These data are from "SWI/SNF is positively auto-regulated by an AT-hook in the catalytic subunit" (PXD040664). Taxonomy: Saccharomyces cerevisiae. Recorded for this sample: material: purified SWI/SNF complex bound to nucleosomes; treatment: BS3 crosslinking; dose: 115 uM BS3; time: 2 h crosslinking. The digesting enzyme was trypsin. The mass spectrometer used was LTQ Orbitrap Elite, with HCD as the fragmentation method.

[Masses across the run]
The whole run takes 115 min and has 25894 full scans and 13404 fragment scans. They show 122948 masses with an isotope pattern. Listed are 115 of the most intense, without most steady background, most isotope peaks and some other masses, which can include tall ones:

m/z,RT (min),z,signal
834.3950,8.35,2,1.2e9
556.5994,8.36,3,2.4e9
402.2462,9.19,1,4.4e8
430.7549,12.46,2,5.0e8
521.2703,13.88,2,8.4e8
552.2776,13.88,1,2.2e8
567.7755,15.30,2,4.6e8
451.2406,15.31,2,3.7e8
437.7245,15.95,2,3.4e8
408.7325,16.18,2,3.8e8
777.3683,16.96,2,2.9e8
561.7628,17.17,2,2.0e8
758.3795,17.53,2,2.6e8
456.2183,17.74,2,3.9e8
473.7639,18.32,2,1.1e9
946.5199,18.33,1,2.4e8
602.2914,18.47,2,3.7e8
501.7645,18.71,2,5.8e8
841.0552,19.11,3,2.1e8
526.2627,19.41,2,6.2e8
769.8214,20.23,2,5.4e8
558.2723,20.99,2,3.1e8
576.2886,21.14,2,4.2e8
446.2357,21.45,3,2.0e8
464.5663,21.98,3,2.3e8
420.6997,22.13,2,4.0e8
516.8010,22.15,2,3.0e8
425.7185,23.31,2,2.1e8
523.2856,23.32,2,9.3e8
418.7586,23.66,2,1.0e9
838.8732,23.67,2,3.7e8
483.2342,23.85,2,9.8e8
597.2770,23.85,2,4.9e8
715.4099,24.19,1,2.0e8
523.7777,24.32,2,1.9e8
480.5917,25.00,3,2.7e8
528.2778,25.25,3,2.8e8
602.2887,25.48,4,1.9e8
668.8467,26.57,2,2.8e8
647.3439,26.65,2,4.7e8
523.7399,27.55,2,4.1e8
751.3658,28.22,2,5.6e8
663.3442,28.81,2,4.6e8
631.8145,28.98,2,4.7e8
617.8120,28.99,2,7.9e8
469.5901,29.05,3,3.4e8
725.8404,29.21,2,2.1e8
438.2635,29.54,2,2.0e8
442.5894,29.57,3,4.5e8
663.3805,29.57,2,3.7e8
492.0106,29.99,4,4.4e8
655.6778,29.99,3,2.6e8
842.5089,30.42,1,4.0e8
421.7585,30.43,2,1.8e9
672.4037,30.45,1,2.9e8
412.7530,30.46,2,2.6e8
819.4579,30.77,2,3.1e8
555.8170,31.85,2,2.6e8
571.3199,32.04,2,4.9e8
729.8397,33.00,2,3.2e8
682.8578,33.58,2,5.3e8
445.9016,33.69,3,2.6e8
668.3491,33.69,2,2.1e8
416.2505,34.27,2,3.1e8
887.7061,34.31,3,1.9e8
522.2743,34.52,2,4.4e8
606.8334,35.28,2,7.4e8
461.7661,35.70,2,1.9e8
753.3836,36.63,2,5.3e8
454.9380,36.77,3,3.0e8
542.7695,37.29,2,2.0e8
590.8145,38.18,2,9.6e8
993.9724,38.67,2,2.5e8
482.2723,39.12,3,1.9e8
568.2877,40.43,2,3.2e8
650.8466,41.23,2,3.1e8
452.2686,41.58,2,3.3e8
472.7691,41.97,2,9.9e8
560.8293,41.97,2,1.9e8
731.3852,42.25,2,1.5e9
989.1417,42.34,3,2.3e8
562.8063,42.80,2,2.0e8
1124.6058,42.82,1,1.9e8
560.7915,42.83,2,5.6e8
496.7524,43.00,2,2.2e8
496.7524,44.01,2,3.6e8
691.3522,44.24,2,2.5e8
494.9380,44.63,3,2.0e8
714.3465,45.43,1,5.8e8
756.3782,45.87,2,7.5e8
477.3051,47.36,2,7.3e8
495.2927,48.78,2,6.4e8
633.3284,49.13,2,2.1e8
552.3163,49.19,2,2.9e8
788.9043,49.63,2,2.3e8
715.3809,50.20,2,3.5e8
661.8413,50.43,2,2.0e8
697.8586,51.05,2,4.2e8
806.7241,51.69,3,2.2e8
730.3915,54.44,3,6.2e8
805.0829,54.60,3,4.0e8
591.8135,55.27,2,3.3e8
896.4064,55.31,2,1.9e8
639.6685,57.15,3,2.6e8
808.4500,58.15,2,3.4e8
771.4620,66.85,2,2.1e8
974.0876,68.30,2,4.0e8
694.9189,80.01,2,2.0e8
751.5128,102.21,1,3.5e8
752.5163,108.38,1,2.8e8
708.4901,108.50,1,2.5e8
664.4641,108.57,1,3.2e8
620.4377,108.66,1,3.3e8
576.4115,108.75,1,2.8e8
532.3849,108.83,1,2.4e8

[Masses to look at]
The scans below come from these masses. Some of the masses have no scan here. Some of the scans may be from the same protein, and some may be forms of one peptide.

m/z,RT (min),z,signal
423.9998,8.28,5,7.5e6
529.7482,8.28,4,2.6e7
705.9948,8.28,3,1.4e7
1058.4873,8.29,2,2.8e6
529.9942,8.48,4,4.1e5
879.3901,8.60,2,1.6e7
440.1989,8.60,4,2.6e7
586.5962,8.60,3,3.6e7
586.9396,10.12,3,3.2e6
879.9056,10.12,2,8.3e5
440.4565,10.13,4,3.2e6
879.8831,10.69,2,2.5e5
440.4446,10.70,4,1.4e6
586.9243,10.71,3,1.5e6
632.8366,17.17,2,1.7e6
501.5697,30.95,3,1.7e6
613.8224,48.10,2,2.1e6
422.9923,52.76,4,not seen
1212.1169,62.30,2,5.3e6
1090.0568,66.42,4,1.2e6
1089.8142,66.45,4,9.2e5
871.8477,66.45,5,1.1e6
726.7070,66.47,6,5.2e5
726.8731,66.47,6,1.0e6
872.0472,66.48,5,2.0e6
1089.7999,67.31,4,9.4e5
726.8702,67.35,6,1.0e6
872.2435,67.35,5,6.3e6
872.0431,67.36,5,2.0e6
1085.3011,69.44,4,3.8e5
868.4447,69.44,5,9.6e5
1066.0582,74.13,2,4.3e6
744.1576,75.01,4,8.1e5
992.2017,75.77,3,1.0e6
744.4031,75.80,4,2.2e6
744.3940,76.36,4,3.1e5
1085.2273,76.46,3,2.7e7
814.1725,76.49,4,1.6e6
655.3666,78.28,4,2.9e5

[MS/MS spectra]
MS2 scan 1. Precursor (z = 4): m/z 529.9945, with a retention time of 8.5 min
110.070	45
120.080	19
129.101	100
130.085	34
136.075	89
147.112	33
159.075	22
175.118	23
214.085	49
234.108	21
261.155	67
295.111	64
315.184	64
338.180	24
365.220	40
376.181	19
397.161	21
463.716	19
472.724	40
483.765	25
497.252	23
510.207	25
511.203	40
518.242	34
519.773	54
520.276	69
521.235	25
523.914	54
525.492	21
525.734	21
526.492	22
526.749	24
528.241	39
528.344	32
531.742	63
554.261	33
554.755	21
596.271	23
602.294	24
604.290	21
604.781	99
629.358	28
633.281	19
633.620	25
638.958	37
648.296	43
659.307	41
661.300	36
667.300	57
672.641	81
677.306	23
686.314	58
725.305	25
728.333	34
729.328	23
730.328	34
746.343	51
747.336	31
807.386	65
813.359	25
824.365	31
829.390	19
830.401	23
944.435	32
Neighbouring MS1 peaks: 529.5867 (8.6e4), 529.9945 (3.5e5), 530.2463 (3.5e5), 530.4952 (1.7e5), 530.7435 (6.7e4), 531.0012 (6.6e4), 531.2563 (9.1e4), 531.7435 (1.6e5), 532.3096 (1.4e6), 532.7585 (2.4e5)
Annotation: 147.112 (y(1)), 261.155 (y(2)), 376.181 (y(3)), 807.386 (y(7)), 944.435 (y(8)), 472.724 (y(8)++), 554.261 (y(9)++), 604.781 (y(10)++), 686.314 (y(11)++), 638.958 (y(16)+++), 672.641 (y(17)+++), 602.294 (b(5)), 659.307 (b(6)), 746.343 (b(7)), 129.101 (y(1)-H2O), 130.085 (y(1)-NH3), 463.716 (y(8)-H2O++), 596.271 (y(10)-NH3++), 677.306 (y(11)-H2O++), 728.333 (b(7)-H2O), 729.328 (b(7)-NH3), 525.492 (precursor-H2O++++), 525.734 (precursor-NH3++++), 110.070 (immonium H), 136.075 (immonium Y)
Suggested sequence: TTRQDGSYTYHSTN[+0.9840]KDNK - highly likely, 90%
Source protein: Actin-like protein ARP9 (ARP9, Q05123)

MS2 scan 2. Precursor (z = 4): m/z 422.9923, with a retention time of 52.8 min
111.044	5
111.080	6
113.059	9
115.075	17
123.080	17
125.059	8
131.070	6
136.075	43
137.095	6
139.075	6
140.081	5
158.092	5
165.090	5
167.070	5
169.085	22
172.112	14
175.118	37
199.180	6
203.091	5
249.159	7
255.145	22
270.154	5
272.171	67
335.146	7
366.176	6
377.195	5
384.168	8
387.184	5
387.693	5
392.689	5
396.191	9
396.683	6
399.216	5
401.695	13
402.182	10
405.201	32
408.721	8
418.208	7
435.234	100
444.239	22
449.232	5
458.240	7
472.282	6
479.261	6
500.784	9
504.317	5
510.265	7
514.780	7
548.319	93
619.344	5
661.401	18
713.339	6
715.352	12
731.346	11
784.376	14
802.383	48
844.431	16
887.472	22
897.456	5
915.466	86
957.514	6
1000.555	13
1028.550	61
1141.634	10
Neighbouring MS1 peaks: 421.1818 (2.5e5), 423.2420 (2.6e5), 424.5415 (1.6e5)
Annotation: 175.118 (y(1)), 272.171 (y(2)), 435.234 (y(3)), 548.319 (y(4)), 661.401 (y(5)), 715.352 (b(6)), 802.383 (b(7)), 401.695 (b(7)++), 915.466 (b(8)), 458.240 (b(8)++), 1028.550 (b(9)), 514.780 (b(9)++), 1141.634 (b(10)), 158.092 (y(1)-NH3), 255.145 (y(2)-NH3), 418.208 (y(3)-NH3), 784.376 (b(7)-H2O), 392.689 (b(7)-H2O++), 897.456 (b(8)-H2O), 449.232 (b(8)-H2O++), 619.344 (b(11)-NH3++), 887.472 (a(8)), 1000.555 (a(9)), 731.346 (int(PFRQDS)), 136.075 (immonium Y)
Suggested sequence: APFRQDSILIIYPR - almost certain, 99%
Source protein: Actin-like protein ARP9 (ARP9, Q05123)

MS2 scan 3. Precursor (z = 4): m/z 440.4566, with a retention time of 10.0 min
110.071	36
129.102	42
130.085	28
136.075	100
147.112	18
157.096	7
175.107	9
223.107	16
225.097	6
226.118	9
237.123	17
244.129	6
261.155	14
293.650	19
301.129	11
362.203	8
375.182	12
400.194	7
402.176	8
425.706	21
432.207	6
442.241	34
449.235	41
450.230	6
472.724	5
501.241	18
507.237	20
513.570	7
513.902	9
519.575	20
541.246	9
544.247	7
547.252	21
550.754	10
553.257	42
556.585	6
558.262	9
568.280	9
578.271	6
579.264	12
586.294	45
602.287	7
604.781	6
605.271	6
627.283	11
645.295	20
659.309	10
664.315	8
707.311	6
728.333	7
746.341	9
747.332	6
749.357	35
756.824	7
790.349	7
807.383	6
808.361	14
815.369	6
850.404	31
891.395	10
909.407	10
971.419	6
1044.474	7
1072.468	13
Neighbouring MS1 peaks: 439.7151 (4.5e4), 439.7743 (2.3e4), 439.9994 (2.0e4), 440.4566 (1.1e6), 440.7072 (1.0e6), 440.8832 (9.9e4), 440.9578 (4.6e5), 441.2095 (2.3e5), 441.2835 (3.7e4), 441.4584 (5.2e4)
Relative to scan 1, this peptide measures about 358.15 Da lighter. The peaks in common include scan 1's b(5), b(6), b(7), y(1) and y(2). Moved by the same mass, divided by the ion's charge: scan 1's y(7) to 449.235 (y(4) here), y(8) to 586.294 (y(5) here), y(8)++ to 293.650 (y(5)++ here), y(9)++ to 375.182 (y(6)++ here), y(10)++ to 425.706 (y(7)++ here).
Annotation: 147.112 (y(1)), 261.155 (y(2)), 362.203 (y(3)), 449.235 (y(4)), 586.294 (y(5)), 293.650 (y(5)++), 749.357 (y(6)), 375.182 (y(6)++), 850.404 (y(7)), 425.706 (y(7)++), 507.237 (y(8)++), 550.754 (y(9)++), 579.264 (y(10)++), 519.575 (y(13)+++), 553.257 (y(14)+++), 602.287 (b(5)), 659.309 (b(6)), 746.341 (b(7)), 909.407 (b(8)), 129.102 (y(1)-H2O), 130.085 (y(1)-NH3), 244.129 (y(2)-NH3), 432.207 (y(4)-NH3), 568.280 (y(5)-H2O), 728.333 (b(7)-H2O), 891.395 (b(8)-H2O), 175.107 (a(2)), 225.097 (int(HS)), 301.129 (int(YH)), 400.194 (int(RQD)), 402.176 (int(TYH)), 501.241 (int(TRQD)), 110.071 (immonium H), 136.075 (immonium Y)
Suggested sequence: TTRQDGSYTYHSTNK - almost certain, 99%
Source protein: Actin-like protein ARP9 (ARP9, Q05123)

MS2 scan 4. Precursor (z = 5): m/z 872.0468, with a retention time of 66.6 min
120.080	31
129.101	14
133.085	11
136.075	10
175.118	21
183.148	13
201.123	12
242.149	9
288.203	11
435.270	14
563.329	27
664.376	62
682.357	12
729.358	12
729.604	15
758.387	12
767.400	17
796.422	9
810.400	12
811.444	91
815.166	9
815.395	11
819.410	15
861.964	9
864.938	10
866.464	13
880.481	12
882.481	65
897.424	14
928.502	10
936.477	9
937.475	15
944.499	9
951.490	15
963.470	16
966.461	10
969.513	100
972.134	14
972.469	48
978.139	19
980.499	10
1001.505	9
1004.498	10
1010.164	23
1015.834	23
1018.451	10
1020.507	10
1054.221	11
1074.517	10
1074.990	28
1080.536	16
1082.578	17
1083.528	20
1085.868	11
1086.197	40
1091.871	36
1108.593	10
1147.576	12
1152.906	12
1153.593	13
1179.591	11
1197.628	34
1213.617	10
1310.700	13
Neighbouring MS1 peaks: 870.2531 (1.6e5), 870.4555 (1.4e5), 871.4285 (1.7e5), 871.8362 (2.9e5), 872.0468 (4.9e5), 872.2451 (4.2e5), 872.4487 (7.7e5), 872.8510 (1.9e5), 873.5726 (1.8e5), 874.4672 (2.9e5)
Annotation: 175.118 (y(1)), 288.203 (y(2)), 435.270 (y(3)), 563.329 (y(4)), 664.376 (y(5)), 811.444 (y(6)), 882.481 (y(7)), 969.513 (y(8)), 1197.628 (y(10)), 1310.700 (y(11)), 978.139 (b(26)+++), 1015.834 (b(27)+++), 1091.871 (b(29)+++), 796.422 (y(14)-H2O++), 1018.451 (b(18)-NH3++), 1074.990 (b(19)-NH3++), 201.123 (int(IS)), 242.149 (int(IQ)), 120.080 (immonium F), 136.075 (immonium Y)
Suggested sequence: QDGSYTYHSTNKDNKAELIKPIQNGEIIDISAFTQFLR at M+1 - about even, 45% or QDGSYTYHSTNKDNKAELIKPIQN[+0.9840]GEIIDISAFTQFLR - less likely, 30% or QDGSYTYHSTN[+0.9840]KDNKAELIKPIQNGEIIDISAFTQFLR - less likely, 5% or QDGSYTYHSTNKDN[+0.9840]KAELIKPIQNGEIIDISAFTQFLR - less likely, 5%
The 1 Da shift has two readings: isotope or deamidation.
Source protein: Actin-like protein ARP9 (ARP9, Q05123)

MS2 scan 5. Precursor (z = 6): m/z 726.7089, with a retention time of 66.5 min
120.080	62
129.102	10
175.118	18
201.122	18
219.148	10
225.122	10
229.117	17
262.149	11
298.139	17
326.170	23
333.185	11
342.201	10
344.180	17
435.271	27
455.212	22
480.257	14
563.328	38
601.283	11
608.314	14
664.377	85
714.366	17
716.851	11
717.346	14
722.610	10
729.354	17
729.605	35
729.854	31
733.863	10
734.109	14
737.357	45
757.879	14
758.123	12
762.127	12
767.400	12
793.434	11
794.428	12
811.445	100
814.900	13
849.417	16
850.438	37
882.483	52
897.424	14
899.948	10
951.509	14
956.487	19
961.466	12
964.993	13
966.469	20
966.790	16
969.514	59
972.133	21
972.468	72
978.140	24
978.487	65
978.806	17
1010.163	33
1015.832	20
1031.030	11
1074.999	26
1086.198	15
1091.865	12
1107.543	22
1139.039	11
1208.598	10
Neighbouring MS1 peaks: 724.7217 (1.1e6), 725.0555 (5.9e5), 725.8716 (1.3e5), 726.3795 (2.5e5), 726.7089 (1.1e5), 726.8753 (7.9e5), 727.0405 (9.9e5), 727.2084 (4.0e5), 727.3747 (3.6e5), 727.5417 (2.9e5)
Annotation: 175.118 (y(1)), 435.271 (y(3)), 563.328 (y(4)), 664.377 (y(5)), 811.445 (y(6)), 882.483 (y(7)), 969.514 (y(8)), 978.140 (b(26)+++), 1015.832 (b(27)+++), 1091.865 (b(29)+++), 793.434 (y(6)-H2O), 951.509 (y(8)-H2O), 1074.999 (b(19)-NH3++), 1139.039 (b(20)-NH3++), 342.201 (int(IID)), 120.080 (immonium F)
Suggested sequence: QDGSYTYHSTNKDNKAELIKPIQNGEIIDISAFTQFLR - highly likely, 90%
Source protein: Actin-like protein ARP9 (ARP9, Q05123)

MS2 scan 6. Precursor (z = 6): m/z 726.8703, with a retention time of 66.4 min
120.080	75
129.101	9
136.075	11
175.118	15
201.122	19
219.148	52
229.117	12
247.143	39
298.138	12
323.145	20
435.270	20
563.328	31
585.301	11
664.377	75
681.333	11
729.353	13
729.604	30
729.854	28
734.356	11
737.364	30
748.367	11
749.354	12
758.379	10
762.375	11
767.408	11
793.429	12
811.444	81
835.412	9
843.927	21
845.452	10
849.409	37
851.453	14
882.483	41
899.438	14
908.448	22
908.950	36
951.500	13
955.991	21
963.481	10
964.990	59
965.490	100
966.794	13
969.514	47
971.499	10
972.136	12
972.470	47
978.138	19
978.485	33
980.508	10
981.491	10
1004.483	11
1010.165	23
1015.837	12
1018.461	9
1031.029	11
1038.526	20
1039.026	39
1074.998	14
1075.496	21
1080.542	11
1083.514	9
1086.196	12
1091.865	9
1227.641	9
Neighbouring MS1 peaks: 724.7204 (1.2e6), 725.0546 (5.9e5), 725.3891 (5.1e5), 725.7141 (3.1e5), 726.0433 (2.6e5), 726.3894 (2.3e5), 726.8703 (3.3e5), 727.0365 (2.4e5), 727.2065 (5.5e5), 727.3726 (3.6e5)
Relative to scan 5, the neutral mass is about 0.97 Da heavier. The peaks in common include that scan's y(1), y(3), y(4), y(5), y(6), y(7) and y(8).
Annotation: 175.118 (y(1)), 435.270 (y(3)), 563.328 (y(4)), 664.377 (y(5)), 811.444 (y(6)), 882.483 (y(7)), 969.514 (y(8)), 1083.514 (b(19)++), 835.412 (b(22)+++), 793.429 (y(6)-H2O), 951.500 (y(8)-H2O), 1018.461 (b(18)-NH3++), 1074.998 (b(19)-NH3++), 120.080 (immonium F), 136.075 (immonium Y), 1075.496 (b(19)-NH3++ 13C)
Suggested sequence: QDGSYTYHSTNKDNKAELIKPIQN[+0.9840]GEIIDISAFTQFLR - about even, 55% or QDGSYTYHSTNKDNKAELIKPIQNGEIIDISAFTQFLR at M+1 - less likely, 15% or QDGSYTYHSTN[+0.9840]KDNKAELIKPIQNGEIIDISAFTQFLR - less likely, 5% or QDGSYTYHSTNKDN[+0.9840]KAELIKPIQNGEIIDISAFTQFLR - less likely, 5%
The 1 Da shift has two readings: isotope or deamidation.
Source protein: Actin-like protein ARP9 (ARP9, Q05123), if the peptide is right

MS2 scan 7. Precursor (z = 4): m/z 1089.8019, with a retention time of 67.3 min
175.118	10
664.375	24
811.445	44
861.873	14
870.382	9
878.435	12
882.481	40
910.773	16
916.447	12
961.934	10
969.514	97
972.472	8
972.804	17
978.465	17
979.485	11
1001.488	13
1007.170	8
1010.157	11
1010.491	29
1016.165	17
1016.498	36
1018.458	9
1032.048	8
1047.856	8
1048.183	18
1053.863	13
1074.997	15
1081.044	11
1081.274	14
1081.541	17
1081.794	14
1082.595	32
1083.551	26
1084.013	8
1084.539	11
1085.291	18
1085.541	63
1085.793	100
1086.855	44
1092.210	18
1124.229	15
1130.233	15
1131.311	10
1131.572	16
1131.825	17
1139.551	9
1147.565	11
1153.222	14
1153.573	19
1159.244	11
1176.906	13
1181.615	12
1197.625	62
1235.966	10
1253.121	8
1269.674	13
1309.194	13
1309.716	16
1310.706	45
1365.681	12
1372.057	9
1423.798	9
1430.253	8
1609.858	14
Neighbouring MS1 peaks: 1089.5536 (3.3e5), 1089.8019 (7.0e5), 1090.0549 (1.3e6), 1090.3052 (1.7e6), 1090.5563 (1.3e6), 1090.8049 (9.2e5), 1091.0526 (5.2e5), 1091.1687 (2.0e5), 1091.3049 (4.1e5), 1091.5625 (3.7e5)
Against scan 5, the neutral mass is about 0.97 Da heavier. The peaks in common include scan 5's y(1), y(5), y(6), y(7) and y(8). Shifted by that mass, divided by the ion's charge: that scan's b(26)+++ to 978.465, b(27)+++ to 1016.165, b(29)+++ to 1092.210.
Annotation: 175.118 (y(1)), 664.375 (y(5)), 811.445 (y(6)), 882.481 (y(7)), 969.514 (y(8)), 1082.595 (y(9)), 1197.625 (y(10)), 1310.706 (y(11)), 1423.798 (y(12)), 1609.858 (y(14)), 1032.048 (y(18)++), 1309.194 (y(23)++), 870.382 (b(15)++), 1147.565 (b(20)++), 916.447 (b(24)+++), 978.465 (b(26)+++), 1016.165 (b(27)+++), 1053.863 (b(28)+++), 1092.210 (b(29)+++), 861.873 (b(15)-NH3++), 1018.458 (b(18)-NH3++), 1074.997 (b(19)-NH3++), 1085.291 (precursor-H2O++++), 1085.541 (precursor-NH3++++), 1016.498 (b(27)+++ 13C), 1085.793 (precursor-NH3++++ 13C)
Suggested sequence: QDGSYTYHSTNKDNKAELIKPIQN[+0.9840]GEIIDISAFTQFLR - more likely than not, 75%
Source protein: Actin-like protein ARP9 (ARP9, Q05123), if the peptide is right

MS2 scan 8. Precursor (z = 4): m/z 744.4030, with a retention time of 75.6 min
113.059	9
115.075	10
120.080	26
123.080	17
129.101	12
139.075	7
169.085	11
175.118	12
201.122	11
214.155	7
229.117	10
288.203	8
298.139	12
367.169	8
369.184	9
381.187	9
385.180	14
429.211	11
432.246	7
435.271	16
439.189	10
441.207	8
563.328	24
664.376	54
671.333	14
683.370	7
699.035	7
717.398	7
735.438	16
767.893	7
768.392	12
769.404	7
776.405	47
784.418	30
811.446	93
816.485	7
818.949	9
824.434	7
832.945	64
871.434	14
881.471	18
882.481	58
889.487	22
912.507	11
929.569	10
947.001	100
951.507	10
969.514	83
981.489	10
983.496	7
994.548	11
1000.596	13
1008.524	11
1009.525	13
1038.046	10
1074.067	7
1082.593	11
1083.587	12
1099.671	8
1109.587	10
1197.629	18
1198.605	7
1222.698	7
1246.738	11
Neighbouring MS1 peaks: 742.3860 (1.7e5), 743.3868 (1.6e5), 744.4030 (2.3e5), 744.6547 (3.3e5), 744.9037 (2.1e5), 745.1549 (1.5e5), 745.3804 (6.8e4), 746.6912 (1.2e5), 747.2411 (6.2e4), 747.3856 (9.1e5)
Compared with scan 5, the neutral mass is about 1380.63 Da lighter. Recurring here: that scan's y(1), y(3), y(4), y(5), y(6), y(7) and y(8).
Annotation: 175.118 (y(1)), 288.203 (y(2)), 435.271 (y(3)), 563.328 (y(4)), 664.376 (y(5)), 811.446 (y(6)), 882.481 (y(7)), 969.514 (y(8)), 1082.593 (y(9)), 1197.629 (y(10)), 429.211 (b(4)), 671.333 (b(6)), 784.418 (b(7)), 912.507 (b(8)), 683.370 (b(12)++), 776.405 (b(14)++), 832.945 (b(15)++), 889.487 (b(16)++), 947.001 (b(17)++), 951.507 (y(8)-H2O), 767.893 (b(14)-NH3++), 824.434 (b(15)-NH3++), 1038.046 (b(19)-H2O++), 1074.067 (b(20)-NH3++), 201.122 (int(IS)), 229.117 (int(ID)), 120.080 (immonium F), 768.392 (b(14)-NH3++ 13C), 1083.587 (y(9) 13C)
Suggested sequence: DNKAELIKPIQN[+0.9840]GEIIDISAFTQFLR - highly likely, 85% or DNKAELIKPIQ[+0.9840]NGEIIDISAFTQFLR - less likely, 5%
The peaks do not settle the modification site.
Source protein: Actin-like protein ARP9 (ARP9, Q05123)

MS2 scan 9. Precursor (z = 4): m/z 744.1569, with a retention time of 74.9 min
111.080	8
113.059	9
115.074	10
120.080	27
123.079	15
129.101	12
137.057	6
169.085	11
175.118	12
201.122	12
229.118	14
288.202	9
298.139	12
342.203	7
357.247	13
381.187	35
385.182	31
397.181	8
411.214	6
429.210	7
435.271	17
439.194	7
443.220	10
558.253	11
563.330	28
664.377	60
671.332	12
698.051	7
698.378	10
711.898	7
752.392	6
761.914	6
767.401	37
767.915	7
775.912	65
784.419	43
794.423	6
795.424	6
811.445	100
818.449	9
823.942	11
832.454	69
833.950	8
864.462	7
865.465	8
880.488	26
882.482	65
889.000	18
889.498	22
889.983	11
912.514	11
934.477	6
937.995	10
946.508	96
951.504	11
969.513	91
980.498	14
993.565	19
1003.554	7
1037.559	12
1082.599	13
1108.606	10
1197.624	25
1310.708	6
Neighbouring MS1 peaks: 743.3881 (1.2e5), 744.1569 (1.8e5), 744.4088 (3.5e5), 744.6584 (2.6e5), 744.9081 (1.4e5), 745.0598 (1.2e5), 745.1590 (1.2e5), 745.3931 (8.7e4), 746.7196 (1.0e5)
Compared with scan 8, the neutral mass is about 0.98 Da lighter. Shared peaks include that scan's y(3), y(4), y(5), y(6), y(7), y(8), y(9) and y(10). Moved by the same mass, divided by the ion's charge: that scan's b(14)++ to 775.912, b(15)++ to 832.454, b(16)++ to 889.000, b(17)++ to 946.508.
Annotation: 175.118 (y(1)), 288.202 (y(2)), 435.271 (y(3)), 563.330 (y(4)), 664.377 (y(5)), 811.445 (y(6)), 882.482 (y(7)), 969.513 (y(8)), 1082.599 (y(9)), 1197.624 (y(10)), 1310.708 (y(11)), 429.210 (b(4)), 558.253 (b(5)), 671.332 (b(6)), 784.419 (b(7)), 912.514 (b(8)), 775.912 (b(14)++), 832.454 (b(15)++), 889.000 (b(16)++), 946.508 (b(17)++), 698.051 (b(19)+++), 794.423 (y(6)-NH3), 951.504 (y(8)-H2O), 767.915 (y(13)-H2O++), 823.942 (b(15)-NH3++), 880.488 (b(16)-NH3++), 937.995 (b(17)-NH3++), 1037.559 (b(19)-H2O++), 201.122 (int(IS)), 229.118 (int(ID)), 342.203 (int(IID)), 120.080 (immonium F), 795.424 (y(6)-NH3 13C), 889.498 (b(16)++ 13C)
Suggested sequence: DNKAELIKPIQNGEIIDISAFTQFLR - almost certain, 99%
Source protein: Actin-like protein ARP9 (ARP9, Q05123)

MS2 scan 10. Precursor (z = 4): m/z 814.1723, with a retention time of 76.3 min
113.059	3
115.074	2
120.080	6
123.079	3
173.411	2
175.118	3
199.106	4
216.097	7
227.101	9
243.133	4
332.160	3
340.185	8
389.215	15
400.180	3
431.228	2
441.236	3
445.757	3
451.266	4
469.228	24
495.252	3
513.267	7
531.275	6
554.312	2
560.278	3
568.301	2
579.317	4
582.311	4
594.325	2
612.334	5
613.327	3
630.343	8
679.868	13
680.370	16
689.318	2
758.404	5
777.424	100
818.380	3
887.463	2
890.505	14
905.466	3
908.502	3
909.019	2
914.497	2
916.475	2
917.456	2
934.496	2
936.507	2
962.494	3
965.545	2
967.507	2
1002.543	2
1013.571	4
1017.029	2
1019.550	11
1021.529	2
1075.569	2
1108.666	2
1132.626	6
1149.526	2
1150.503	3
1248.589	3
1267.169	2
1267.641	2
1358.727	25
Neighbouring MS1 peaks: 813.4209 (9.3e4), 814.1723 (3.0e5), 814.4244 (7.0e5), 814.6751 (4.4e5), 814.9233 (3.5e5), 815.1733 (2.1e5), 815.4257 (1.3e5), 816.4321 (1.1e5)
Annotation: 175.118 (y(1)), 451.266 (y(3)), 579.317 (y(4)), 680.370 (y(5)), 777.424 (y(6)), 389.215 (y(6)++), 890.505 (y(7)), 445.757 (y(7)++), 1019.550 (y(8)), 1132.626 (y(9)), 1358.727 (y(11)), 679.868 (y(11)++), 216.097 (b(2)), 531.275 (b(5)), 630.343 (b(6)), 758.404 (b(7)), 905.466 (b(8)), 962.494 (b(9)), 1075.569 (b(10)), 400.180 (b(4)-H2O), 513.267 (b(5)-H2O), 612.334 (b(6)-H2O), 613.327 (b(6)-NH3), 887.463 (b(8)-H2O), 934.496 (a(9)), 199.106 (int(PT)), 227.101 (int(PE)), 243.133 (int(EL)), 340.185 (int(PEL)), 441.236 (int(EIPT)), 469.228 (int(PELE)), 582.311 (int(PELEI)), 120.080 (immonium F)
Suggested sequence: SQTTLVQFGLNEETFTVPELEIPTQIYR - almost certain, 99%
Source protein: Actin-like protein ARP9 (ARP9, Q05123)

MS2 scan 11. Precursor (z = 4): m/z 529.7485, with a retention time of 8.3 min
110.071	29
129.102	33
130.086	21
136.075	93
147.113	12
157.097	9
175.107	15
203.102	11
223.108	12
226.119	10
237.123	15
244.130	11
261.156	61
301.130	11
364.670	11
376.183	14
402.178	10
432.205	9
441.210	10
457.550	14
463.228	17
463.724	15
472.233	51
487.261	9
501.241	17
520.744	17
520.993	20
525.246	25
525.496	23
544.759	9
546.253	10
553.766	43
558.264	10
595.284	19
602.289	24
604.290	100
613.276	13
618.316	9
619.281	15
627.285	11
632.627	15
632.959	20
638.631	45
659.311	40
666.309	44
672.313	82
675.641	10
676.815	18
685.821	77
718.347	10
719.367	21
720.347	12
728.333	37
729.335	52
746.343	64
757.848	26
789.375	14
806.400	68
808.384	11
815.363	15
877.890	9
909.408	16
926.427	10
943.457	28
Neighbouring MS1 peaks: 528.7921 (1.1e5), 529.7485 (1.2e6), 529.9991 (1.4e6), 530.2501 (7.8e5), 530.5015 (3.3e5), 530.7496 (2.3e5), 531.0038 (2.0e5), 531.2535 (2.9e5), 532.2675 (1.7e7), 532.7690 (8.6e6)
Relative to scan 1, the neutral mass is about 0.98 Da lighter. The peaks in common include scan 1's b(5), b(6), b(7), y(1), y(2) and y(3). Shifted by that mass, divided by the ion's charge: scan 1's y(7) to 806.400, y(8) to 943.457, y(8)++ to 472.233, y(9)++ to 553.766, y(10)++ to 604.290.
Annotation: 147.113 (y(1)), 261.156 (y(2)), 376.183 (y(3)), 618.316 (y(5)), 719.367 (y(6)), 806.400 (y(7)), 943.457 (y(8)), 472.233 (y(8)++), 553.766 (y(9)++), 604.290 (y(10)++), 685.821 (y(11)++), 457.550 (y(11)+++), 729.335 (y(12)++), 757.848 (y(13)++), 815.363 (y(14)++), 638.631 (y(16)+++), 672.313 (y(17)+++), 203.102 (b(2)), 487.261 (b(4)), 602.289 (b(5)), 659.311 (b(6)), 746.343 (b(7)), 909.408 (b(8)), 619.281 (b(16)+++), 129.102 (y(1)-H2O), 130.086 (y(1)-NH3), 789.375 (y(7)-NH3), 926.427 (y(8)-NH3), 463.228 (y(8)-H2O++), 463.724 (y(8)-NH3++), 544.759 (y(9)-H2O++), 595.284 (y(10)-H2O++), 676.815 (y(11)-H2O++), 728.333 (b(7)-H2O), 364.670 (b(7)-H2O++), 175.107 (a(2)), 718.347 (a(7)), 525.246 (precursor-H2O++++), 525.496 (precursor-NH3++++), 244.130 (int(KD)), 301.130 (int(YH)), 402.178 (int(TYH)), 501.241 (int(TRQD)), 110.071 (immonium H), 136.075 (immonium Y)
Suggested sequence: TTRQDGSYTYHSTNKDNK - almost certain, 99%
Source protein: Actin-like protein ARP9 (ARP9, Q05123)

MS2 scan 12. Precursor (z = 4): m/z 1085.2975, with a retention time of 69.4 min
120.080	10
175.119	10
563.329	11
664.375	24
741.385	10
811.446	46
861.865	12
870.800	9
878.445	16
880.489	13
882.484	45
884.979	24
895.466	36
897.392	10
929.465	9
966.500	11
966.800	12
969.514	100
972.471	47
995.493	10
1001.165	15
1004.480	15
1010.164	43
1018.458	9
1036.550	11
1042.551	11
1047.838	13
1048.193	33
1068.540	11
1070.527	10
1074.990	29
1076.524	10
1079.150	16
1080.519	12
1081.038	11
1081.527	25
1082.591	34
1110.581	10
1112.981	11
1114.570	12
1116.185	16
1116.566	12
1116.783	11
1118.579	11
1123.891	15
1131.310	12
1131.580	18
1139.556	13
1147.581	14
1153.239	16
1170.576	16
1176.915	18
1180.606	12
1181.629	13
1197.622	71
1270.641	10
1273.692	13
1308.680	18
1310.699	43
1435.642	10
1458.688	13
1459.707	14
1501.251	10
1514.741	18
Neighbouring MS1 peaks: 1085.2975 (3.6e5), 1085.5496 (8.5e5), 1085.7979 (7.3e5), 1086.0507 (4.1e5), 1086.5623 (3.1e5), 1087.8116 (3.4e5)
Compared with scan 5, this peptide measures about 17.05 Da lighter. Shared peaks include that scan's y(1), y(4), y(5), y(6), y(7) and y(8). Moved by the same mass, divided by the ion's charge: that scan's b(26)+++ to 972.471, b(27)+++ to 1010.164.
Annotation: 175.119 (y(1)), 563.329 (y(4)), 664.375 (y(5)), 811.446 (y(6)), 882.484 (y(7)), 969.514 (y(8)), 1082.591 (y(9)), 1197.622 (y(10)), 1310.699 (y(11)), 861.865 (b(15)++), 897.392 (b(16)++), 1018.458 (b(18)++), 1074.990 (b(19)++), 929.465 (b(25)+++), 972.471 (b(26)+++), 1514.741 (b(27)++), 1010.164 (b(27)+++), 1047.838 (b(28)+++), 1123.891 (b(30)+++), 1180.606 (y(10)-NH3), 1081.038 (precursor-NH3++++), 120.080 (immonium F)
Suggested sequence: [-17.0265]-QDGSYTYHSTNKDNKAELIKPIQNGEIIDISAFTQFLR - highly likely, 90%
Source protein: Actin-like protein ARP9 (ARP9, Q05123)

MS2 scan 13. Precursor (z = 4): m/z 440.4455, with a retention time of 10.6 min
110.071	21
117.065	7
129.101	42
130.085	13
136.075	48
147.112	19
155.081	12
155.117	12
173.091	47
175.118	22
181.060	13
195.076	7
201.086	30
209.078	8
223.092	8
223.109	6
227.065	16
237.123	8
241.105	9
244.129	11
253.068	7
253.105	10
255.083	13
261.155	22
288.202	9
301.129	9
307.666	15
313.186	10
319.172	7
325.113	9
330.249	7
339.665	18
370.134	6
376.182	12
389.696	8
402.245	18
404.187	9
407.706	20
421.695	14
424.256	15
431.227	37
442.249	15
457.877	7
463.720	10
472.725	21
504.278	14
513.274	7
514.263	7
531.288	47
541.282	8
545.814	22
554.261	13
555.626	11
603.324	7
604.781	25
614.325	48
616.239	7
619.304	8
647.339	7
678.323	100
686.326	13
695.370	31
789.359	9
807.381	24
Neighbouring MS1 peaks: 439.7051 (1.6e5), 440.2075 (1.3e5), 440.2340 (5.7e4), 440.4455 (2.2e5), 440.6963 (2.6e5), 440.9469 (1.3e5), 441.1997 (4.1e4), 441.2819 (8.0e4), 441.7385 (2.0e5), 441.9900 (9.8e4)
Relative to scan 1, the neutral mass is about 358.20 Da lighter. The peaks in common include scan 1's y(1), y(2), y(3), y(7), y(8)++, y(9)++ and y(10)++.
Annotation: 147.112 (y(1)), 261.155 (y(2)), 376.182 (y(3)), 504.278 (y(4)), 619.304 (y(5)), 807.381 (y(7)), 472.725 (y(8)++), 554.261 (y(9)++), 604.781 (y(10)++), 457.877 (y(11)+++), 129.101 (y(1)-H2O), 130.085 (y(1)-NH3), 244.129 (y(2)-NH3), 463.720 (y(8)-H2O++), 227.065 (b(2)-NH3), 370.134 (b(4)-H2O), 110.071 (immonium H), 136.075 (immonium Y)
Suggested sequence: QDGSYTYHSTN[+0.9840]KDNK - almost certain, 99%
Source protein: Actin-like protein ARP9 (ARP9, Q05123)

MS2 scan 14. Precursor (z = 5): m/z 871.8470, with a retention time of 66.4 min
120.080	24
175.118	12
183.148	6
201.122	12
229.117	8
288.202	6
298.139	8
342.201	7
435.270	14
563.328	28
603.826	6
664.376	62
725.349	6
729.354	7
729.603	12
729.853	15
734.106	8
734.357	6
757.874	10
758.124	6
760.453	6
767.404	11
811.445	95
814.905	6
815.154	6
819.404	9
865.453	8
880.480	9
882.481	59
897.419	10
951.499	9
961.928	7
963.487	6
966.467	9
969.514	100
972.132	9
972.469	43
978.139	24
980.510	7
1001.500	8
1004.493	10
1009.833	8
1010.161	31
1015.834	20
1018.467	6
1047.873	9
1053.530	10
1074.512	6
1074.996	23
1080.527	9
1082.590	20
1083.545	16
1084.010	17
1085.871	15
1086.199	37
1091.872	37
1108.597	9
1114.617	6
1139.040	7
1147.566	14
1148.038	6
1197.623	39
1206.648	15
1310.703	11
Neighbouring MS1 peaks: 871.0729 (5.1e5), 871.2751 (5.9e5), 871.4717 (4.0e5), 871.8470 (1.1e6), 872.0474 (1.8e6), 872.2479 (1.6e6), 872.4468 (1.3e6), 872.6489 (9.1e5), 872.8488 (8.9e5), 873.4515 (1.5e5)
The same neutral mass as scan 5, in a different charge state and at about the same time. Recurring here: scan 5's b(29)+++, y(1), y(3), y(4), y(5), y(6), y(7) and y(8).
Annotation: 175.118 (y(1)), 288.202 (y(2)), 435.270 (y(3)), 563.328 (y(4)), 664.376 (y(5)), 811.445 (y(6)), 882.481 (y(7)), 969.514 (y(8)), 1082.590 (y(9)), 1197.623 (y(10)), 1310.703 (y(11)), 978.139 (b(26)+++), 1015.834 (b(27)+++), 1053.530 (b(28)+++), 1091.872 (b(29)+++), 865.453 (y(7)-NH3), 951.499 (y(8)-H2O), 1074.996 (b(19)-NH3++), 1139.040 (b(20)-NH3++), 201.122 (int(IS)), 229.117 (int(ID)), 342.201 (int(IID)), 120.080 (immonium F)
Suggested sequence: QDGSYTYHSTNKDNKAELIKPIQNGEIIDISAFTQFLR - highly likely, 90%
Source protein: Actin-like protein ARP9 (ARP9, Q05123)

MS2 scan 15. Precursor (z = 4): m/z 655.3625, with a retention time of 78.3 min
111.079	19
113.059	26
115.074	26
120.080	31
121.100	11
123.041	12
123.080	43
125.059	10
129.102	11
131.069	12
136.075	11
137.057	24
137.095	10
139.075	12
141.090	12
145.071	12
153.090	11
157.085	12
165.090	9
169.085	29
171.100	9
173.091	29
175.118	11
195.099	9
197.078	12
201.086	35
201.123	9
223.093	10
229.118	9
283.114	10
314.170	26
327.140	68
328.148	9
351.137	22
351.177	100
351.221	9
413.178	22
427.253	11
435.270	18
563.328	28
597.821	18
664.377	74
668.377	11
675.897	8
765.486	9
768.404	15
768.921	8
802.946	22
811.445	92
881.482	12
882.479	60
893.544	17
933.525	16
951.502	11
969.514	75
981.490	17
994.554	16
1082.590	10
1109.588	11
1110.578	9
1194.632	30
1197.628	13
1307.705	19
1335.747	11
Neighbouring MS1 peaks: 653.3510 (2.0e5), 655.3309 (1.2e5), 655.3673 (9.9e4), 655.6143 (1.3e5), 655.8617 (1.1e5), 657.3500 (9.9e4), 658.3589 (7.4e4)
Annotation: 175.118 (y(1)), 435.270 (y(3)), 563.328 (y(4)), 664.377 (y(5)), 811.445 (y(6)), 882.479 (y(7)), 969.514 (y(8)), 1082.590 (y(9)), 1197.628 (y(10)), 201.086 (b(2)), 314.170 (b(3)), 427.253 (b(4)), 765.486 (b(7)), 893.544 (b(8)), 1194.632 (b(11)), 597.821 (b(11)++), 1307.705 (b(12)), 768.404 (b(14)++), 951.502 (y(8)-H2O), 173.091 (a(2)), 201.123 (int(IS)), 229.118 (int(ID)), 120.080 (immonium F)
Suggested sequence: AELIKPIQN[+0.9840]GEIIDISAFTQFLR at M+1 - highly likely, 90%
Source protein: Actin-like protein ARP9 (ARP9, Q05123)

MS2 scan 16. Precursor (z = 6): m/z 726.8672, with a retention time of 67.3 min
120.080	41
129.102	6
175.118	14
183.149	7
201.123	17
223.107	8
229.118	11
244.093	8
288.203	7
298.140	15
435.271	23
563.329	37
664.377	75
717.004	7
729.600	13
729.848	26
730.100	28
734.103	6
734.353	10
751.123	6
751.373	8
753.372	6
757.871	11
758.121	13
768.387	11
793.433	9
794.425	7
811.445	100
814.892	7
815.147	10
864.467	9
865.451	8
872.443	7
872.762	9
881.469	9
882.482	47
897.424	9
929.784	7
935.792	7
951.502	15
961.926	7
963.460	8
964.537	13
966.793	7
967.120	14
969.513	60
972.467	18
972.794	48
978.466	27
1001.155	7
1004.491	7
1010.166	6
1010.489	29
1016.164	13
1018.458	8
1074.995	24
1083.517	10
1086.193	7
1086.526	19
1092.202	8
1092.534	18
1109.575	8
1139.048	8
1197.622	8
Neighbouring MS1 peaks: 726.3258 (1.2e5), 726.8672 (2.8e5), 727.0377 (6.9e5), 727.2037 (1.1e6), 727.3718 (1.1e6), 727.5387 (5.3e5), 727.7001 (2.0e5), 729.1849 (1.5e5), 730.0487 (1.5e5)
Compared with scan 5, the neutral mass is about 0.95 Da heavier. The peaks in common include that scan's y(1), y(3), y(4), y(5), y(6), y(7) and y(8). Shifted by that mass, divided by the ion's charge: that scan's b(26)+++ to 978.466, b(27)+++ to 1016.164, b(29)+++ to 1092.202.
Annotation: 175.118 (y(1)), 288.203 (y(2)), 435.271 (y(3)), 563.329 (y(4)), 664.377 (y(5)), 811.445 (y(6)), 882.482 (y(7)), 969.513 (y(8)), 1197.622 (y(10)), 244.093 (b(2)), 1083.517 (b(19)++), 978.466 (b(26)+++), 1016.164 (b(27)+++), 1092.202 (b(29)+++), 793.433 (y(6)-H2O), 794.425 (y(6)-NH3), 864.467 (y(7)-H2O), 865.451 (y(7)-NH3), 951.502 (y(8)-H2O), 1018.458 (b(18)-NH3++), 1074.995 (b(19)-NH3++), 1139.048 (b(20)-NH3++), 201.123 (int(IS)), 229.118 (int(ID)), 120.080 (immonium F), 1092.534 (b(29)+++ 13C)
Suggested sequence: QDGSYTYHSTNKDNKAELIKPIQN[+0.9840]GEIIDISAFTQFLR - about even, 60% or QDGSYTYHSTNKDNKAELIKPIQNGEIIDISAFTQFLR at M+1 - less likely, 10% or QDGSYTYHSTN[+0.9840]KDNKAELIKPIQNGEIIDISAFTQFLR - less likely, 5% or QDGSYTYHSTNKDN[+0.9840]KAELIKPIQNGEIIDISAFTQFLR - less likely, 5%
Source protein: Actin-like protein ARP9 (ARP9, Q05123), if the peptide is right

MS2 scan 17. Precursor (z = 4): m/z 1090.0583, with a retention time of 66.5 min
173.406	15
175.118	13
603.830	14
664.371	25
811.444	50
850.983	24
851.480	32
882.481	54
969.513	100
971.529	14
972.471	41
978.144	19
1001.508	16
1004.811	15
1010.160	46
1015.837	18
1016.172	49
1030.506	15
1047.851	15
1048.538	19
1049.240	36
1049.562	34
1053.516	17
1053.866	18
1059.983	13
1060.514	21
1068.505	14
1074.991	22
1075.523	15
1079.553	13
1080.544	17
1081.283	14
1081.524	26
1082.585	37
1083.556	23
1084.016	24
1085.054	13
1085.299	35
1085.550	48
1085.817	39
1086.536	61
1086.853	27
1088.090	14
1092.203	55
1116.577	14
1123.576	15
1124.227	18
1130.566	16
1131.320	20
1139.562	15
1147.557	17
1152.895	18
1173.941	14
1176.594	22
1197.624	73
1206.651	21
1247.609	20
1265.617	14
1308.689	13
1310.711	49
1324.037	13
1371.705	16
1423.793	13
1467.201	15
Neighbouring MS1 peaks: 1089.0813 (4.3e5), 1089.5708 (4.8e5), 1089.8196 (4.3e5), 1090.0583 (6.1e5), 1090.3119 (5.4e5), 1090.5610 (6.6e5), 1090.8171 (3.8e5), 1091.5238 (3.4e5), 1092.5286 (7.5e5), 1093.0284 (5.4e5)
Annotation: 175.118 (y(1)), 664.371 (y(5)), 811.444 (y(6)), 882.481 (y(7)), 969.513 (y(8)), 1082.585 (y(9)), 1197.624 (y(10)), 1310.711 (y(11)), 1423.793 (y(12)), 1147.557 (b(20)++), 978.144 (b(26)+++), 1015.837 (b(27)+++), 1053.516 (b(28)+++), 1074.991 (b(19)-NH3++), 1085.054 (precursor-H2O++++), 1085.299 (precursor-NH3++++), 1016.172 (b(27)+++ 13C), 1085.550 (precursor-NH3++++ 13C)
Suggested sequence: QDGSYTYHSTNKDNKAELIKPIQNGEIIDISAFTQFLR at M+2 - about even, 40% or QDGSYTYHSTNKDNKAELIKPIQN[+0.9840]GEIIDISAFTQFLR at M+1 - less likely, 35% or QDGSYTYHSTN[+0.9840]KDNKAELIKPIQNGEIIDISAFTQFLR at M+1 - less likely, 5% or QDGSYTYHSTNKDN[+0.9840]KAELIKPIQNGEIIDISAFTQFLR at M+1 - less likely, 5%
The 1 Da shift has two readings: isotope or deamidation.
Source protein: Actin-like protein ARP9 (ARP9, Q05123)

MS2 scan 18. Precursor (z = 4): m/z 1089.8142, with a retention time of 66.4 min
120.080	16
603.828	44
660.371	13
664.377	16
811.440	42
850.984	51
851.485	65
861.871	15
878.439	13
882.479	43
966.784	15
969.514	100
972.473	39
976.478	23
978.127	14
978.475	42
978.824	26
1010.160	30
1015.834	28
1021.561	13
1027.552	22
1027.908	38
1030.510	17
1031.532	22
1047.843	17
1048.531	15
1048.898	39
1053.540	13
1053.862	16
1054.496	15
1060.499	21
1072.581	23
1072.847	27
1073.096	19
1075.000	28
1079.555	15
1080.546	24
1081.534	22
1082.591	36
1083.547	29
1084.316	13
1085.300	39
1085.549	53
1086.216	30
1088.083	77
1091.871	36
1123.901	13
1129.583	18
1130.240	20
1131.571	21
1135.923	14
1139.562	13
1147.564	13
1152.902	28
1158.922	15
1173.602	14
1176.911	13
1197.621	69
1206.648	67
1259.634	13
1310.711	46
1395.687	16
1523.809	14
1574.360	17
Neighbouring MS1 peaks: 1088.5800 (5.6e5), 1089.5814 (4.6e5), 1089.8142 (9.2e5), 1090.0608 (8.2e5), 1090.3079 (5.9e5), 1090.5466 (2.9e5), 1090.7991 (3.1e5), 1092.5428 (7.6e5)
Annotation: 664.377 (y(5)), 811.440 (y(6)), 882.479 (y(7)), 969.514 (y(8)), 1082.591 (y(9)), 1197.621 (y(10)), 1310.711 (y(11)), 1031.532 (y(18)++), 1072.581 (y(28)+++), 1147.564 (b(20)++), 978.127 (b(26)+++), 1015.834 (b(27)+++), 1053.540 (b(28)+++), 1091.871 (b(29)+++), 1129.583 (b(30)+++), 861.871 (b(15)-NH3++), 1075.000 (b(19)-NH3++), 1085.300 (precursor-NH3++++), 120.080 (immonium F), 1085.549 (precursor-NH3++++ 13C)
Suggested sequence: QDGSYTYHSTNKDNKAELIKPIQNGEIIDISAFTQFLR at M+1 - about even, 50% or QDGSYTYHSTNKDNKAELIKPIQN[+0.9840]GEIIDISAFTQFLR - less likely, 25%
The 1 Da shift has two readings: isotope or deamidation.
Source protein: Actin-like protein ARP9 (ARP9, Q05123), if the peptide is right

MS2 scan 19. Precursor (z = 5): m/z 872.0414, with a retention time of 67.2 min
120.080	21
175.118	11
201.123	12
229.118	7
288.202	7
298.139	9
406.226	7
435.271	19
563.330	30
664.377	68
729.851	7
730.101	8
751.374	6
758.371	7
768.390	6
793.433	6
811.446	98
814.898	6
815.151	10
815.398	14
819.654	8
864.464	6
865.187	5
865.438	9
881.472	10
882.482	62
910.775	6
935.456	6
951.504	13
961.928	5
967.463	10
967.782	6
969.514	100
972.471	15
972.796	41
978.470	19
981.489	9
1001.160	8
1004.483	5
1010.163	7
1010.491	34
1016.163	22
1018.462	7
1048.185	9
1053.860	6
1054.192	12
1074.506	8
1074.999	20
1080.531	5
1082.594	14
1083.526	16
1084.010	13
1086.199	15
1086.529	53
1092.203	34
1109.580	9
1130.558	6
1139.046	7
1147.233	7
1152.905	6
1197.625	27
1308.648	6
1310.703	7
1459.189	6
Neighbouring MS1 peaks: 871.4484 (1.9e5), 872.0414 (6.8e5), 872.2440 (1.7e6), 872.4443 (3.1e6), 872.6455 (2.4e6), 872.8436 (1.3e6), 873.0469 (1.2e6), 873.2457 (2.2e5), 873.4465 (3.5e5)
Annotation: 175.118 (y(1)), 288.202 (y(2)), 435.271 (y(3)), 563.330 (y(4)), 664.377 (y(5)), 811.446 (y(6)), 406.226 (y(6)++), 882.482 (y(7)), 969.514 (y(8)), 1082.594 (y(9)), 1197.625 (y(10)), 1310.703 (y(11)), 935.456 (b(25)+++), 978.470 (b(26)+++), 1016.163 (b(27)+++), 1053.860 (b(28)+++), 1092.203 (b(29)+++), 793.433 (y(6)-H2O), 864.464 (y(7)-H2O), 951.504 (y(8)-H2O), 1074.506 (b(19)-H2O++), 1074.999 (b(19)-NH3++), 1139.046 (b(20)-NH3++), 201.123 (int(IS)), 229.118 (int(ID)), 120.080 (immonium F), 1054.192 (b(28)+++ 13C)
Suggested sequence: QDGSYTYHSTNKDNKAELIKPIQN[+0.9840]GEIIDISAFTQFLR - about even, 45% or QDGSYTYHSTN[+0.9840]KDNKAELIKPIQNGEIIDISAFTQFLR - less likely, 15% or QDGSYTYHSTNKDN[+0.9840]KAELIKPIQNGEIIDISAFTQFLR - less likely, 15% or QDGSYTYHSTNKDNKAELIKPIQNGEIIDISAFTQFLR at M+1 - less likely, 10%
Source protein: Actin-like protein ARP9 (ARP9, Q05123), if the peptide is right

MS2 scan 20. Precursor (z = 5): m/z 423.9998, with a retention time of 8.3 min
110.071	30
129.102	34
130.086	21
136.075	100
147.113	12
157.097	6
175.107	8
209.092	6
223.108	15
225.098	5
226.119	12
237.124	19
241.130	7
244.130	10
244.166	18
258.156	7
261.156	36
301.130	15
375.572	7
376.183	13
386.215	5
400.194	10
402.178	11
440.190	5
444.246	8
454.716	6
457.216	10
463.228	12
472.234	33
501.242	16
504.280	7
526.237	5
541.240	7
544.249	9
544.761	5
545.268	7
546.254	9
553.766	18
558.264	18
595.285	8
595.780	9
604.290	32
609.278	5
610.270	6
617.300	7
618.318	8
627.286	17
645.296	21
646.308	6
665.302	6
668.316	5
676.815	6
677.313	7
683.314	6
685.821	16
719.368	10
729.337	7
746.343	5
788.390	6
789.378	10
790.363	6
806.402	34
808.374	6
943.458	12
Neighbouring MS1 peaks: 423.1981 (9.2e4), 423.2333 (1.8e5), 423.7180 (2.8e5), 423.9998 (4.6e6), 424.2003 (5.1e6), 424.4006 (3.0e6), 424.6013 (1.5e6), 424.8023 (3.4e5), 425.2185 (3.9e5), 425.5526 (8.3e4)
Same neutral mass as scan 11, at another charge and at about the same time. Recurring here: scan 11's y(6), y(7), y(8), y(8)++, y(9)++, y(10)++, y(11)++ and y(12)++.
Annotation: 147.113 (y(1)), 261.156 (y(2)), 376.183 (y(3)), 504.280 (y(4)), 618.318 (y(5)), 719.368 (y(6)), 806.402 (y(7)), 943.458 (y(8)), 472.234 (y(8)++), 553.766 (y(9)++), 604.290 (y(10)++), 685.821 (y(11)++), 729.337 (y(12)++), 746.343 (b(7)), 129.102 (y(1)-H2O), 130.086 (y(1)-NH3), 788.390 (y(7)-H2O), 789.378 (y(7)-NH3), 463.228 (y(8)-H2O++), 544.761 (y(9)-H2O++), 595.285 (y(10)-H2O++), 595.780 (y(10)-NH3++), 676.815 (y(11)-H2O++), 677.313 (y(11)-NH3++), 175.107 (a(2)), 225.098 (int(HS)), 244.130 (int(KD)), 258.156 (int(TR)), 301.130 (int(YH)), 386.215 (int(TRQ)), 400.194 (int(RQD)), 402.178 (int(TYH)), 440.190 (int(HSTN)), 457.216 (int(RQDG)), 501.242 (int(TRQD)), 110.071 (immonium H), 136.075 (immonium Y), 545.268 (y(9)-H2O++ 13C)
Suggested sequence: TTRQDGSYTYHSTNKDNK - almost certain, 99%
Source protein: Actin-like protein ARP9 (ARP9, Q05123)

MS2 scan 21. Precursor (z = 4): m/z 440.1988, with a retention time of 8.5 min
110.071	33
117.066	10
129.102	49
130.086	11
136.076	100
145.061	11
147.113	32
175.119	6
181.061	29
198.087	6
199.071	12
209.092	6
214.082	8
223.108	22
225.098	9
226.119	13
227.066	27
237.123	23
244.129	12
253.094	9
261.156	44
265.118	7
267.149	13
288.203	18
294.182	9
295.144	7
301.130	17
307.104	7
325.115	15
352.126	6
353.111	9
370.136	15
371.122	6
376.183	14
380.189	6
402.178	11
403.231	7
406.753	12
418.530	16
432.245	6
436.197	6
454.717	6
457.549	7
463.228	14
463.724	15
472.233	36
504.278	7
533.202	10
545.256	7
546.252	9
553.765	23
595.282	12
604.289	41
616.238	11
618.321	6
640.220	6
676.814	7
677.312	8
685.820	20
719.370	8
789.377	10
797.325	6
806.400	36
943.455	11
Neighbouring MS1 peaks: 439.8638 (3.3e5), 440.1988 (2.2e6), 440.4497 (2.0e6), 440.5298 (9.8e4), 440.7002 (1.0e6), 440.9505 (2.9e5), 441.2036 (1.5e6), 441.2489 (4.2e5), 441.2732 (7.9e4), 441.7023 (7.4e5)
Against scan 13, the neutral mass is about 0.99 Da lighter. Recurring here: scan 13's y(1), y(2), y(3) and y(4). Shifted by that mass, divided by the ion's charge: that scan's y(5) to 618.321, y(7) to 806.400, y(8)++ to 472.233, y(9)++ to 553.765, y(10)++ to 604.289.
Annotation: 147.113 (y(1)), 261.156 (y(2)), 376.183 (y(3)), 504.278 (y(4)), 618.321 (y(5)), 719.370 (y(6)), 806.400 (y(7)), 943.455 (y(8)), 472.233 (y(8)++), 553.765 (y(9)++), 604.289 (y(10)++), 685.820 (y(11)++), 457.549 (y(11)+++), 129.102 (y(1)-H2O), 130.086 (y(1)-NH3), 244.129 (y(2)-NH3), 789.377 (y(7)-NH3), 463.228 (y(8)-H2O++), 463.724 (y(8)-NH3++), 545.256 (y(9)-NH3++), 595.282 (y(10)-H2O++), 676.814 (y(11)-H2O++), 677.312 (y(11)-NH3++), 227.066 (b(2)-NH3), 370.136 (b(4)-H2O), 371.122 (b(4)-NH3), 533.202 (b(5)-H2O), 117.066 (int(GS-CO)), 145.061 (int(GS)), 225.098 (int(HS)), 237.123 (int(YT-CO)), 265.118 (int(YT)), 301.130 (int(YH)), 402.178 (int(TYH)), 110.071 (immonium H), 136.076 (immonium Y)
Suggested sequence: QDGSYTYHSTNKDNK - almost certain, 99%
Source protein: Actin-like protein ARP9 (ARP9, Q05123)

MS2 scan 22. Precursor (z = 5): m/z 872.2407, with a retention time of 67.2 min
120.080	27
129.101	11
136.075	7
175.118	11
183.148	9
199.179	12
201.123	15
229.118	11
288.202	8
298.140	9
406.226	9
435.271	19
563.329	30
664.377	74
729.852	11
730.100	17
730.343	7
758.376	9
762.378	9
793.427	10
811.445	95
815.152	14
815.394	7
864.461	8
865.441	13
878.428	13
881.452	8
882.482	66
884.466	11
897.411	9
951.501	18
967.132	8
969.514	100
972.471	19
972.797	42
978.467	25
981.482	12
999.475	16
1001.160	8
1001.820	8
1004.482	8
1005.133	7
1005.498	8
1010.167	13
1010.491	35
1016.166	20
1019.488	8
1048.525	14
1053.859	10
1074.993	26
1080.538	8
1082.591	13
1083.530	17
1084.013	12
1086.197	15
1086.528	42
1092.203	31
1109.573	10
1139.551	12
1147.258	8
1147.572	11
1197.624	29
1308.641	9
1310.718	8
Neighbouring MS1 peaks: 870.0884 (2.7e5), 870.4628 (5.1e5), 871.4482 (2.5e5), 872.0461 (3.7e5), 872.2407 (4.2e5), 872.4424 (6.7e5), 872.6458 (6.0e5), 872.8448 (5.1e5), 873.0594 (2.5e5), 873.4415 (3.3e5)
Annotation: 175.118 (y(1)), 288.202 (y(2)), 435.271 (y(3)), 563.329 (y(4)), 664.377 (y(5)), 811.445 (y(6)), 406.226 (y(6)++), 882.482 (y(7)), 969.514 (y(8)), 1082.591 (y(9)), 1197.624 (y(10)), 1310.718 (y(11)), 878.428 (b(23)+++), 793.427 (y(6)-H2O), 951.501 (y(8)-H2O), 1074.993 (b(19)-H2O++), 1308.641 (b(23)-NH3++), 201.123 (int(IS)), 229.118 (int(ID)), 120.080 (immonium F), 136.075 (immonium Y)
Suggested sequence: QDGSYTYHSTN[+0.9840]KDNKAELIKPIQN[+0.9840]GEIIDISAFTQFLR - less likely, 25% or QDGSYTYHSTNKDN[+0.9840]KAELIKPIQN[+0.9840]GEIIDISAFTQFLR - less likely, 20% or QDGSYTYHSTN[+0.9840]KDNKAELIKPIQNGEIIDISAFTQFLR at M+1 - less likely, 15% or QDGSYTYHSTNKDNKAELIKPIQ[+0.9840]N[+0.9840]GEIIDISAFTQFLR - less likely, 5%
Source protein: Actin-like protein ARP9 (ARP9, Q05123), if the peptide is right

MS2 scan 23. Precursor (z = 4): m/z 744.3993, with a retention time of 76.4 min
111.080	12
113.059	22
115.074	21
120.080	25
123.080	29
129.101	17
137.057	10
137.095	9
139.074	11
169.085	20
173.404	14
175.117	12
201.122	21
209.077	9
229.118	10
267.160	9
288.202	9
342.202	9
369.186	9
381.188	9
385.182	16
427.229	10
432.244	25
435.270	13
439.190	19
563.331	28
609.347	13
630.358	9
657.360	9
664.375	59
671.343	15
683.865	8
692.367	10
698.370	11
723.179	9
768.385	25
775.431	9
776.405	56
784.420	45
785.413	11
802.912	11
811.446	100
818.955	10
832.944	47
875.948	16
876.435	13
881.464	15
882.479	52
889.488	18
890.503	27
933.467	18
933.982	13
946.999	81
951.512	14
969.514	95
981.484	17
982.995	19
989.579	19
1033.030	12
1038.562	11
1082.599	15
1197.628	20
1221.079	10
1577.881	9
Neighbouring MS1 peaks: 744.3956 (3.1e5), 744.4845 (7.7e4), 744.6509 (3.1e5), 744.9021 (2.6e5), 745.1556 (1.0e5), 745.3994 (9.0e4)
The same precursor as scan 8. Recurring here: that scan's y(3), y(4), y(5), y(6), y(7), y(8), y(9) and y(10).
Annotation: 175.117 (y(1)), 288.202 (y(2)), 435.270 (y(3)), 563.331 (y(4)), 664.375 (y(5)), 811.446 (y(6)), 882.479 (y(7)), 969.514 (y(8)), 1082.599 (y(9)), 1197.628 (y(10)), 671.343 (b(6)), 784.420 (b(7)), 776.405 (b(14)++), 832.944 (b(15)++), 889.488 (b(16)++), 946.999 (b(17)++), 698.370 (b(19)+++), 951.512 (y(8)-H2O), 201.122 (int(IS)), 229.118 (int(ID)), 342.202 (int(IID)), 120.080 (immonium F)
Suggested sequence: DNKAELIKPIQN[+0.9840]GEIIDISAFTQFLR - highly likely, 90% or DNKAELIKPIQ[+0.9840]NGEIIDISAFTQFLR - less likely, 5%
The peaks do not settle the modification site.
Source protein: Actin-like protein ARP9 (ARP9, Q05123)

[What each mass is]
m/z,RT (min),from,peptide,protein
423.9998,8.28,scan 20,TTRQDGSYTYHSTNKDNK,ARP9
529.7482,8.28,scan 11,TTRQDGSYTYHSTNKDNK,ARP9
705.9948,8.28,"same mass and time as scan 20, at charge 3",TTRQDGSYTYHSTNKDNK,ARP9
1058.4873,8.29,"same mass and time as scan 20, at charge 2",TTRQDGSYTYHSTNKDNK,ARP9
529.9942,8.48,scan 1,TTRQDGSYTYHSTN[+0.9840]KDNK,ARP9
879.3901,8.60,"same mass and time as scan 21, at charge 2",QDGSYTYHSTNKDNK,ARP9
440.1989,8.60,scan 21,QDGSYTYHSTNKDNK,ARP9
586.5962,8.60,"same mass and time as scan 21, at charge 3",QDGSYTYHSTNKDNK,ARP9
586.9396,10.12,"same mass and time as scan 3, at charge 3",TTRQDGSYTYHSTNK,ARP9
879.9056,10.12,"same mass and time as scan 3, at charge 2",TTRQDGSYTYHSTNK,ARP9
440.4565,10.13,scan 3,TTRQDGSYTYHSTNK,ARP9
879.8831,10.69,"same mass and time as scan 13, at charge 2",QDGSYTYHSTN[+0.9840]KDNK,ARP9
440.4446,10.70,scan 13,QDGSYTYHSTN[+0.9840]KDNK,ARP9
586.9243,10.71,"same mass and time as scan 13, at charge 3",QDGSYTYHSTN[+0.9840]KDNK,ARP9
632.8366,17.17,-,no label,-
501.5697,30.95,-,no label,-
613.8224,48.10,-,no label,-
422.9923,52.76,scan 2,APFRQDSILIIYPR,ARP9
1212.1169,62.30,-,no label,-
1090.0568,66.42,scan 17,QDGSYTYHSTNKDNKAELIKPIQNGEIIDISAFTQFLR at M+2 (uncertain),ARP9
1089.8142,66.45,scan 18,QDGSYTYHSTNKDNKAELIKPIQNGEIIDISAFTQFLR at M+1 (uncertain),"ARP9, if the peptide is right"
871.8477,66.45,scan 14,QDGSYTYHSTNKDNKAELIKPIQNGEIIDISAFTQFLR,ARP9
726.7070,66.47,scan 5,QDGSYTYHSTNKDNKAELIKPIQNGEIIDISAFTQFLR,ARP9
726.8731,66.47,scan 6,QDGSYTYHSTNKDNKAELIKPIQN[+0.9840]GEIIDISAFTQFLR (uncertain),"ARP9, if the peptide is right"
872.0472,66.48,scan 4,QDGSYTYHSTNKDNKAELIKPIQNGEIIDISAFTQFLR at M+1 (uncertain),ARP9
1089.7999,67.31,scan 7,QDGSYTYHSTNKDNKAELIKPIQN[+0.9840]GEIIDISAFTQFLR (uncertain),"ARP9, if the peptide is right"
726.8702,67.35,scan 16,QDGSYTYHSTNKDNKAELIKPIQN[+0.9840]GEIIDISAFTQFLR (uncertain),"ARP9, if the peptide is right"
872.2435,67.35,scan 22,QDGSYTYHSTN[+0.9840]KDNKAELIKPIQN[+0.9840]GEIIDISAFTQFLR (only a guess),"ARP9, if the peptide is right"
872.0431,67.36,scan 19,QDGSYTYHSTNKDNKAELIKPIQN[+0.9840]GEIIDISAFTQFLR (only a guess),"ARP9, if the peptide is right"
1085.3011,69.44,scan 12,[-17.0265]-QDGSYTYHSTNKDNKAELIKPIQNGEIIDISAFTQFLR,ARP9
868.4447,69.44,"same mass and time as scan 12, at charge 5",[-17.0265]-QDGSYTYHSTNKDNKAELIKPIQNGEIIDISAFTQFLR,ARP9
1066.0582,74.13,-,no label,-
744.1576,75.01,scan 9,DNKAELIKPIQNGEIIDISAFTQFLR,ARP9
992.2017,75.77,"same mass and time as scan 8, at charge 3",DNKAELIKPIQN[+0.9840]GEIIDISAFTQFLR (site uncertain),ARP9
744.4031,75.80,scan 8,DNKAELIKPIQN[+0.9840]GEIIDISAFTQFLR (site uncertain),ARP9
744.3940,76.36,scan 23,DNKAELIKPIQN[+0.9840]GEIIDISAFTQFLR (site uncertain),ARP9
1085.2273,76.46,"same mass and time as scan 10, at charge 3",SQTTLVQFGLNEETFTVPELEIPTQIYR,ARP9
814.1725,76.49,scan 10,SQTTLVQFGLNEETFTVPELEIPTQIYR,ARP9
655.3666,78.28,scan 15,AELIKPIQN[+0.9840]GEIIDISAFTQFLR at M+1,ARP9

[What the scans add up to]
- Scans 1, 2, 3, 4, 5, 8, 9, 10, 11, 12, 13, 14, 15, 17, 20, 21 and 23: 8 peptides of Actin-like protein ARP9 (ARP9, Q05123). These scans cover residues 2-84 of its 467 residues. Scans 6, 7, 16, 18, 19 and 22 may belong here too.